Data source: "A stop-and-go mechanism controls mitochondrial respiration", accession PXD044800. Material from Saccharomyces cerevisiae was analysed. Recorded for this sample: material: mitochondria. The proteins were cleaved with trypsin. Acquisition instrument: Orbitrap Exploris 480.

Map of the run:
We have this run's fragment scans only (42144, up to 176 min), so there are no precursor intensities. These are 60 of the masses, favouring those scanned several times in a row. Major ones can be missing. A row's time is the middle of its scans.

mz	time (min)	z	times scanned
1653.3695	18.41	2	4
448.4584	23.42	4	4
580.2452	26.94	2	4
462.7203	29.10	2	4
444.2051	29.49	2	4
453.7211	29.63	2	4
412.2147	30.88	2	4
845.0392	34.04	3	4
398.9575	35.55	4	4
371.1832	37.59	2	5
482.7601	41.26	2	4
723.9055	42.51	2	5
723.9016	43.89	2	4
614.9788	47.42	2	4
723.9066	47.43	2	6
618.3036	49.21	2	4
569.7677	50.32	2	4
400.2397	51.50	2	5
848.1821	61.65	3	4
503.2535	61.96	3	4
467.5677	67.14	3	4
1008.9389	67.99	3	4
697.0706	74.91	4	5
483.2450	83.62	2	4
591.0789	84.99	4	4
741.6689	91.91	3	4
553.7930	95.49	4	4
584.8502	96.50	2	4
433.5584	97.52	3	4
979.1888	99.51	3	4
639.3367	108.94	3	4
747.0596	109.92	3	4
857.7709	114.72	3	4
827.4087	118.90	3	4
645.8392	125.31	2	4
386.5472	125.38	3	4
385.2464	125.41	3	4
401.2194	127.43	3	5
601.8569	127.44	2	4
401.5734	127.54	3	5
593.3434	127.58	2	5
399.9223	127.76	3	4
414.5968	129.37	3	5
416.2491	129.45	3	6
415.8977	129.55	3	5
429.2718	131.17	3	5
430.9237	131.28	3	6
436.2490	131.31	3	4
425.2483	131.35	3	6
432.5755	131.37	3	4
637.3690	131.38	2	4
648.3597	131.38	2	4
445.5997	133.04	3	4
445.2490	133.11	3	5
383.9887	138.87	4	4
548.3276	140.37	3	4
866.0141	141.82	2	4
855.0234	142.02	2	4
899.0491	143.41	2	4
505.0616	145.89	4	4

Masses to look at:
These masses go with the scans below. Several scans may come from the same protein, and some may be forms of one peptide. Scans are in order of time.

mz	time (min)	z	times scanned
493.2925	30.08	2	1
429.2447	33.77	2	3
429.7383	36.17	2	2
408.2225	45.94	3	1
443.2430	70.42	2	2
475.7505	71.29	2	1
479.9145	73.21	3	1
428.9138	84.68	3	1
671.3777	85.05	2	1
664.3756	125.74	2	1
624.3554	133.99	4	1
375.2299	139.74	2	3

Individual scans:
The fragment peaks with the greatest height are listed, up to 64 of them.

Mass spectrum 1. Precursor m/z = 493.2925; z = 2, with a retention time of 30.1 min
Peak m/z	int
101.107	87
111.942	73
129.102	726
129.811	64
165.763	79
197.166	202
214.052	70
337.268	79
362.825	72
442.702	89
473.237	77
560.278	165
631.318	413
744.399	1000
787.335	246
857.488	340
Candidate: KILASSPNR
Confidence in the match: secure, 99%
Protein: Prohibitin-2 (PHB2, P50085)
What each peak is:
- 101.107: a(1)
- 473.237: y(4)
- 560.278: y(5)
- 631.318: y(6)
- 744.399: y(7)
- 857.488: y(8)

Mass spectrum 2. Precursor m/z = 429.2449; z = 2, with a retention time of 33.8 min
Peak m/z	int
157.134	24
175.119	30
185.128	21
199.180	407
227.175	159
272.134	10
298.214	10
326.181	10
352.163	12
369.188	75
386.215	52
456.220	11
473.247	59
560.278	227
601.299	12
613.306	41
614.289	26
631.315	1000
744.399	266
Against scan 1, this peptide measures about 128.10 Da lighter. Shared peaks include scan 1's y(4), y(5), y(6) and y(7).
Candidate: ILASSPNR
Confidence in the match: secure, 99%
Protein: Prohibitin-2 (PHB2, P50085)
What each peak is:
- 157.134: internal LA-CO
- 175.119: y(1)
- 185.128: internal LA
- 199.180: a(2)
- 227.175: b(2)
- 272.134: y(2)-NH3
- 298.214: b(3)
- 369.188: y(3)-NH3
- 386.215: y(3)
- 456.220: y(4)-NH3
- 473.247: y(4)
- 560.278: y(5)
- 613.306: y(6)-H2O
- 614.289: y(6)-NH3
- 631.315: y(6)
- 744.399: y(7)

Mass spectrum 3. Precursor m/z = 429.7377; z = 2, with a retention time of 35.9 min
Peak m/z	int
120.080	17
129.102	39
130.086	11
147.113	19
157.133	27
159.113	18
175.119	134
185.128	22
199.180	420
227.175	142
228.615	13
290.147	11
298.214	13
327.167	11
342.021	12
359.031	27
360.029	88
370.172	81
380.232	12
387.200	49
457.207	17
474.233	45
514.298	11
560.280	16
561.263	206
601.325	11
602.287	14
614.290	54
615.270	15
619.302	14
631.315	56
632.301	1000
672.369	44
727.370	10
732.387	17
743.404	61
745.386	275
Compared with scan 2, this peptide measures about 0.99 Da heavier. Recurring here: scan 2's b(2), b(3) and y(1). Moved by the same mass: that scan's y(3) to 387.200, y(4) to 474.233, y(5) to 561.263, y(6) to 632.301, y(7) to 745.386.
Candidate: ILASSPN[Deamidated]R
Confidence in the match: secure, 99%
Protein: Prohibitin-2 (PHB2, P50085)
What each peak is:
- 157.133: internal LA-CO
- 175.119: y(1)
- 185.128: internal LA
- 199.180: a(2)
- 227.175: b(2)
- 228.615: y(4)-H2O 2+
- 290.147: y(2)
- 298.214: b(3)
- 370.172: y(3)-NH3
- 387.200: y(3)
- 457.207: y(4)-NH3
- 474.233: y(4)
- 561.263: y(5)
- 614.290: y(6)-H2O
- 615.270: y(6)-NH3
- 632.301: y(6)
- 727.370: y(7)-H2O
- 745.386: y(7)

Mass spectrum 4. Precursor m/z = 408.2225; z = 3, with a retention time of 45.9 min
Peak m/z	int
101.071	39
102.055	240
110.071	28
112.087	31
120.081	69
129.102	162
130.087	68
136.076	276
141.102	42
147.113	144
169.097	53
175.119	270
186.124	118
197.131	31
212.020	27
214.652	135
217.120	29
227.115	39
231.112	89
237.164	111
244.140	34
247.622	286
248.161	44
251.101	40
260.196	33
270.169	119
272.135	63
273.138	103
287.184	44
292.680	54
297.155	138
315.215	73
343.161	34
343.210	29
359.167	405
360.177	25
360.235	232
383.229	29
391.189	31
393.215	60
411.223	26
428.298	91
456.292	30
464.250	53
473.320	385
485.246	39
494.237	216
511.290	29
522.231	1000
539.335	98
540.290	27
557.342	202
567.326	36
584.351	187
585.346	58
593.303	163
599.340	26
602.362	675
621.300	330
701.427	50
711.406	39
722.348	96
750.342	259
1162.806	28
Candidate: SRDYVELK[Carbamidomethyl]R
Confidence in the match: probable, 90%
Protein: Prohibitin-2 (PHB2, P50085)
What each peak is:
- 102.055: imm. E
- 112.087: imm. R-NH3
- 136.076: imm. Y
- 175.119: y(1)
- 227.115: b(2)-NH3
- 237.164: y(3) 2+
- 244.140: b(2)
- 272.135: internal RD
- 292.680: y(4)-H2O 2+
- 343.210: y(2)-NH3
- 359.167: b(3)
- 360.235: y(2)
- 456.292: y(3)-NH3
- 473.320: y(3)
- 494.237: a(4)
- 522.231: b(4)
- 584.351: y(4)-H2O
- 593.303: a(5)
- 602.362: y(4)
- 621.300: b(5)
- 701.427: y(5)
- 722.348: a(6)
- 750.342: b(6)

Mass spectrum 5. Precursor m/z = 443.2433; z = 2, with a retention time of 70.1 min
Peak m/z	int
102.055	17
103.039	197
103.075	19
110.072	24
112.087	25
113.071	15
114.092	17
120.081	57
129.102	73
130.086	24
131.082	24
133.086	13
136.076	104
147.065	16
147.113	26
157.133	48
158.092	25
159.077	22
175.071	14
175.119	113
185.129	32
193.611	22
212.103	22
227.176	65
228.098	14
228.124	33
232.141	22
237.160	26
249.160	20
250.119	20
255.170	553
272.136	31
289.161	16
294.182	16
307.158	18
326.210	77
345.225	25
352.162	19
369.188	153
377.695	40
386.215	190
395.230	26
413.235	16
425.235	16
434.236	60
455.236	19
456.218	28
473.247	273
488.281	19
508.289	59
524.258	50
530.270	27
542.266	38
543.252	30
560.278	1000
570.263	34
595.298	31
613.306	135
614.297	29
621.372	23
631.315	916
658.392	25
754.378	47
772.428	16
Against scan 2, this peptide measures about 28.00 Da heavier. The peaks in common include scan 2's y(1), y(3), y(4), y(5) and y(6). Moved by the same mass: scan 2's b(2) to 255.170, b(3) to 326.210.
Candidate: [Formyl]-ILASSPNR
Confidence in the match: favoured, 80%
Protein: Prohibitin-2 (PHB2, P50085), if the peptide is right
What each peak is:
- 112.087: imm. R-NH3
- 114.092: a(1)
- 131.082: internal AS-CO
- 157.133: internal LA-CO
- 158.092: y(1)-NH3
- 159.077: internal AS
- 175.071: internal SS
- 175.119: y(1)
- 185.129: internal LA
- 212.103: internal PN
- 227.176: a(2)
- 228.124: y(4)-H2O 2+
- 237.160: b(2)-H2O
- 255.170: b(2)
- 272.136: y(2)-NH3
- 289.161: y(2)
- 307.158: y(6)-H2O 2+
- 326.210: b(3)
- 369.188: y(3)-NH3
- 386.215: y(3)
- 395.230: b(4)-H2O
- 413.235: b(4)
- 434.236: p-H2O 2+
- 455.236: y(4)-H2O
- 456.218: y(4)-NH3
- 473.247: y(4)
- 542.266: y(5)-H2O
- 543.252: y(5)-NH3
- 560.278: y(5)
- 613.306: y(6)-H2O
- 631.315: y(6)

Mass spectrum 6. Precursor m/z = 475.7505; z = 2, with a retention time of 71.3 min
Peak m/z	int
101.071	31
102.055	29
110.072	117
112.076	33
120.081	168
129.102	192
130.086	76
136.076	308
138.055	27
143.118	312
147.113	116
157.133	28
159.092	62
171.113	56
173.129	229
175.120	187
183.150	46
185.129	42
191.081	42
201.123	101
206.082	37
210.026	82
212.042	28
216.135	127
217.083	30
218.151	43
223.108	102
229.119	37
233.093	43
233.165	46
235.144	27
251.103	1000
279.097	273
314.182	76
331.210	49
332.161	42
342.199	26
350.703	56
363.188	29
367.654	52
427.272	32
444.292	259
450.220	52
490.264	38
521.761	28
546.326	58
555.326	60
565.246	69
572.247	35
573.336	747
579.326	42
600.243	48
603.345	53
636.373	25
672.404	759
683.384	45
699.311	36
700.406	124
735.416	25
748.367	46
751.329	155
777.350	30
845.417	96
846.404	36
Candidate: DYVELK[Formyl]R
Confidence in the match: probable, 90%
Protein: Prohibitin-2 (PHB2, P50085)
What each peak is:
- 102.055: imm. E
- 136.076: imm. Y
- 175.120: y(1)
- 201.123: internal VE-CO
- 229.119: internal VE
- 251.103: a(2)
- 279.097: b(2)
- 314.182: y(2)-NH3
- 331.210: y(2)
- 427.272: y(3)-NH3
- 444.292: y(3)
- 555.326: y(4)-H2O
- 573.336: y(4)
- 672.404: y(5)

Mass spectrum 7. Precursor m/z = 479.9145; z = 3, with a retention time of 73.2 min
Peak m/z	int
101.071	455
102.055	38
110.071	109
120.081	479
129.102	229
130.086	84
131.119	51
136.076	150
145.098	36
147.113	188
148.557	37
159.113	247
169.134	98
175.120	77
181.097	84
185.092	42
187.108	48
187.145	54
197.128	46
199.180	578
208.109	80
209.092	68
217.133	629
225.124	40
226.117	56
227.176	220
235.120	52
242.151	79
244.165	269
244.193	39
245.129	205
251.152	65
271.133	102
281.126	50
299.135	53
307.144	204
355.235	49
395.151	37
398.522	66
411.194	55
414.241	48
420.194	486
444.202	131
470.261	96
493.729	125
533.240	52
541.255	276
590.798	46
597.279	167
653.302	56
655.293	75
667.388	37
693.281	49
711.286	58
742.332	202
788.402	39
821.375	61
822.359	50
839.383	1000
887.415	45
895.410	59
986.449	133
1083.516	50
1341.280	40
Candidate: LLQPFPSNPHC[Carbamidomethyl]K
Confidence in the match: secure, 99%
Protein: Small ribosomal subunit protein mS45 (MRPS35, P53292)
What each peak is:
- 101.071: imm. Q
- 110.071: imm. H
- 120.081: imm. F
- 129.102: y(1)-H2O
- 130.086: y(1)-NH3
- 147.113: y(1)
- 185.092: internal PS
- 199.180: a(2)
- 217.133: internal PF-CO
- 226.117: internal QP
- 227.176: b(2)
- 235.120: internal PH
- 242.151: internal LQ
- 245.129: internal PF
- 271.133: y(4) 2+
- 281.126: internal PSN-H2O
- 299.135: internal PSN
- 307.144: y(2)
- 355.235: b(3)
- 395.151: internal PHC[Carbamidomethyl]
- 411.194: y(7)-H2O 2+
- 420.194: y(7) 2+
- 444.202: y(3)
- 493.729: y(8) 2+
- 541.255: y(4)
- 597.279: y(10)-H2O 2+
- 655.293: y(5)
- 693.281: internal PSNPHC[Carbamidomethyl]
- 742.332: y(6)
- 821.375: y(7)-H2O
- 822.359: y(7)-NH3
- 839.383: y(7)
- 986.449: y(8)
- 1083.516: y(9)

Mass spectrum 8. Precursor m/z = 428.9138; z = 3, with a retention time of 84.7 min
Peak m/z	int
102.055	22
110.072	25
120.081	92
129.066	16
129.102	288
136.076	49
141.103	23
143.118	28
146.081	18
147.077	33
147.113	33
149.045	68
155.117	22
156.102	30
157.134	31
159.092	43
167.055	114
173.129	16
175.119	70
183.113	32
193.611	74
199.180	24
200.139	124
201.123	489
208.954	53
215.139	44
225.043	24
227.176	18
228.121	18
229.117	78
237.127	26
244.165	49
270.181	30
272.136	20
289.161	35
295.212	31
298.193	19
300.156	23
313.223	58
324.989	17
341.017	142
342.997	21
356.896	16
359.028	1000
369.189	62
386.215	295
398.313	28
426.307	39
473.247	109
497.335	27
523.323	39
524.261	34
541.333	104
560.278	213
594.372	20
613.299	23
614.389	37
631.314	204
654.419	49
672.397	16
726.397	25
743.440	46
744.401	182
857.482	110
Compared with scan 1, this peptide measures about 299.15 Da heavier. Recurring here: scan 1's y(4), y(5), y(6), y(7) and y(8).
Candidate: DIAKILASSPNR
Confidence in the match: secure, 99%
Protein: Prohibitin-2 (PHB2, P50085)
What each peak is:
- 175.119: y(1)
- 193.611: y(3) 2+
- 199.180: internal IL-CO
- 200.139: internal AK
- 201.123: a(2)
- 227.176: internal IL
- 228.121: y(4)-H2O 2+
- 229.117: b(2)
- 237.127: y(4) 2+
- 272.136: y(2)-NH3
- 289.161: y(2)
- 300.156: b(3)
- 313.223: internal IAK
- 369.189: y(3)-NH3
- 386.215: y(3)
- 426.307: internal IAKI
- 473.247: y(4)
- 523.323: b(5)-H2O
- 541.333: b(5)
- 560.278: y(5)
- 613.299: y(6)-H2O
- 631.314: y(6)
- 654.419: b(6)
- 726.397: y(7)-H2O
- 744.401: y(7)
- 857.482: y(8)

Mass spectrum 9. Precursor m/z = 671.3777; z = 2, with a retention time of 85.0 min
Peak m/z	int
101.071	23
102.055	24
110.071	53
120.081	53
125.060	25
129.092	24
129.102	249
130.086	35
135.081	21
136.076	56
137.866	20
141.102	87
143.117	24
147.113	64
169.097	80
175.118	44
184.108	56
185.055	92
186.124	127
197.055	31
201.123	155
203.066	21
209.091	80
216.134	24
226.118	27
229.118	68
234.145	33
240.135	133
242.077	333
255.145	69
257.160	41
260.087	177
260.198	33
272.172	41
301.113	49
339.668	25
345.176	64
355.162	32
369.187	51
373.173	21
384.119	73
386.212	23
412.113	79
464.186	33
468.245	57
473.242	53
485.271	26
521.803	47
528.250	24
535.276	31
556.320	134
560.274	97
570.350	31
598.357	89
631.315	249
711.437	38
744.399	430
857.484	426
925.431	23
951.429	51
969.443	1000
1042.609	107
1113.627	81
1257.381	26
Compared with scan 8, this peptide measures about 57.02 Da heavier. Shared peaks include scan 8's b(2), y(1), y(3), y(4), y(5), y(6), y(7) and y(8). Moved by the same mass: that scan's b(5) to 598.357, b(6) to 711.437.
Candidate: DIAK[Carbamidomethyl]ILASSPNR
Confidence in the match: probable, 85%
Protein: Prohibitin-2 (PHB2, P50085)
What each peak is:
- 175.118: y(1)
- 201.123: a(2)
- 229.118: b(2)
- 369.187: y(3)-NH3
- 386.212: y(3)
- 468.245: b(4)-NH3
- 473.242: y(4)
- 485.271: b(4)
- 521.803: y(9) 2+
- 560.274: y(5)
- 598.357: b(5)
- 631.315: y(6)
- 711.437: b(6)
- 744.399: y(7)
- 857.484: y(8)
- 1042.609: y(9)
- 1113.627: y(10)

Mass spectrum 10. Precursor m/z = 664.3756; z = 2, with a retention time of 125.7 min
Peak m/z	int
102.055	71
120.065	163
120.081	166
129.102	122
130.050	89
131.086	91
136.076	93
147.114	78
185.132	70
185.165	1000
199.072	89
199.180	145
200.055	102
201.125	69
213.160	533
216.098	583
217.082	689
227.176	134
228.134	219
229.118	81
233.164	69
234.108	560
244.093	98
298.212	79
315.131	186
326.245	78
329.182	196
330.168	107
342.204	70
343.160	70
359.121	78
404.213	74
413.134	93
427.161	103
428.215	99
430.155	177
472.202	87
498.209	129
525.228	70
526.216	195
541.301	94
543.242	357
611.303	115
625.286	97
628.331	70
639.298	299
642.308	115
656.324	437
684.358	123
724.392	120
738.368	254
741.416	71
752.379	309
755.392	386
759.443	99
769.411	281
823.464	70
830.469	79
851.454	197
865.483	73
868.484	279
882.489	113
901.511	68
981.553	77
Candidate: VILDNEALLLNT
Confidence in the match: secure, 99%
Protein: Prohibitin-2 (PHB2, P50085)
What each peak is:
- 102.055: y(1)-H2O
- 120.065: y(1)
- 185.165: a(2)
- 199.180: internal IL-CO
- 201.125: internal LD-CO
- 213.160: b(2)
- 216.098: y(2)-H2O
- 217.082: y(2)-NH3
- 227.176: internal IL
- 228.134: internal LN
- 229.118: internal LD
- 234.108: y(2)
- 244.093: internal NE
- 298.212: internal ALL
- 315.131: internal NEA
- 326.245: b(3)
- 329.182: y(3)-H2O
- 330.168: y(3)-NH3
- 342.204: internal ILD
- 343.160: internal LDN
- 359.121: internal DNE
- 428.215: internal NEAL
- 430.155: internal DNEA
- 472.202: internal LDNE
- 684.358: b(6)
- 738.368: b(7)-NH3
- 755.392: b(7)
- 851.454: b(8)-NH3
- 868.484: b(8)
- 981.553: b(9)

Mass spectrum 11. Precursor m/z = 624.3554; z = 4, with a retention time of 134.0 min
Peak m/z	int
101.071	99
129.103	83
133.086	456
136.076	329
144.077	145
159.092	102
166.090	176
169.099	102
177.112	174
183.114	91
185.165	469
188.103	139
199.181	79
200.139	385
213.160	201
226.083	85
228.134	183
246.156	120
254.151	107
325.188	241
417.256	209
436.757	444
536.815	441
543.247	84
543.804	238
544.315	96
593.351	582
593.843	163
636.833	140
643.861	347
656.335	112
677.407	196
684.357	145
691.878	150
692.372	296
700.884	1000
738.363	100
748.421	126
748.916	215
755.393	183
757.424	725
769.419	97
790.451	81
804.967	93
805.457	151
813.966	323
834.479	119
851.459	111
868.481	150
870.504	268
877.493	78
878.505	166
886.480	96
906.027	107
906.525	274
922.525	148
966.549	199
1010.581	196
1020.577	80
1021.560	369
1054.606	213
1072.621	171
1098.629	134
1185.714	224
Compared with scan 10, the neutral mass is about 1166.66 Da heavier. Recurring here: that scan's b(2), b(6), b(7) and b(8).
Candidate: VILDNEALLLNTVVDARIDGRGK
Confidence in the match: probable, 90%
Protein: Prohibitin-2 (PHB2, P50085)
What each peak is:
- 129.103: y(1)-H2O
- 185.165: a(2)
- 200.139: internal LN-CO
- 213.160: b(2)
- 228.134: internal LN
- 417.256: y(4)
- 436.757: y(8) 2+
- 543.804: y(10) 2+
- 643.861: y(12) 2+
- 684.357: b(6)
- 691.878: y(13)-H2O 2+
- 692.372: y(13)-NH3 2+
- 700.884: y(13) 2+
- 738.363: b(7)-NH3
- 748.421: y(14)-H2O 2+
- 748.916: y(14)-NH3 2+
- 755.393: b(7)
- 757.424: y(14) 2+
- 804.967: y(15)-H2O 2+
- 805.457: y(15)-NH3 2+
- 813.966: y(15) 2+
- 868.481: b(8)
- 870.504: y(16) 2+
- 906.027: y(17) 2+

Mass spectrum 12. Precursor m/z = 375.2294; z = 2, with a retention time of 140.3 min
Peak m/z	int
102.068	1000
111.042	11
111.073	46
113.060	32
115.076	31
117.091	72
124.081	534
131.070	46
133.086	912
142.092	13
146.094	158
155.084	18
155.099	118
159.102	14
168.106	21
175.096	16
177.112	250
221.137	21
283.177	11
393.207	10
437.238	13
Candidate: unknown

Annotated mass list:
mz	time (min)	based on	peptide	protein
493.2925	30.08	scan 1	KILASSPNR	PHB2
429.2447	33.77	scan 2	ILASSPNR	PHB2
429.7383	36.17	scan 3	ILASSPN[Deamidated]R	PHB2
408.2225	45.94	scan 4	SRDYVELK[Carbamidomethyl]R	PHB2
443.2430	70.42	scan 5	[Formyl]-ILASSPNR (uncertain)	PHB2, if the peptide is right
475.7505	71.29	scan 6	DYVELK[Formyl]R	PHB2
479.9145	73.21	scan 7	LLQPFPSNPHC[Carbamidomethyl]K	MRPS35
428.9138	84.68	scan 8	DIAKILASSPNR	PHB2
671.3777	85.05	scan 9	DIAK[Carbamidomethyl]ILASSPNR	PHB2
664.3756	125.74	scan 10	VILDNEALLLNT	PHB2
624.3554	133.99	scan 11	VILDNEALLLNTVVDARIDGRGK	PHB2
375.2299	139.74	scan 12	unknown	-

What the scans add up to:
- Scans 1, 2, 3, 4, 6, 8, 9, 10 and 11: 7 peptides of Prohibitin-2 (PHB2, P50085). These scans cover residues 262-270 and 276-310 of its 310 residues. Scan 5 may belong here too.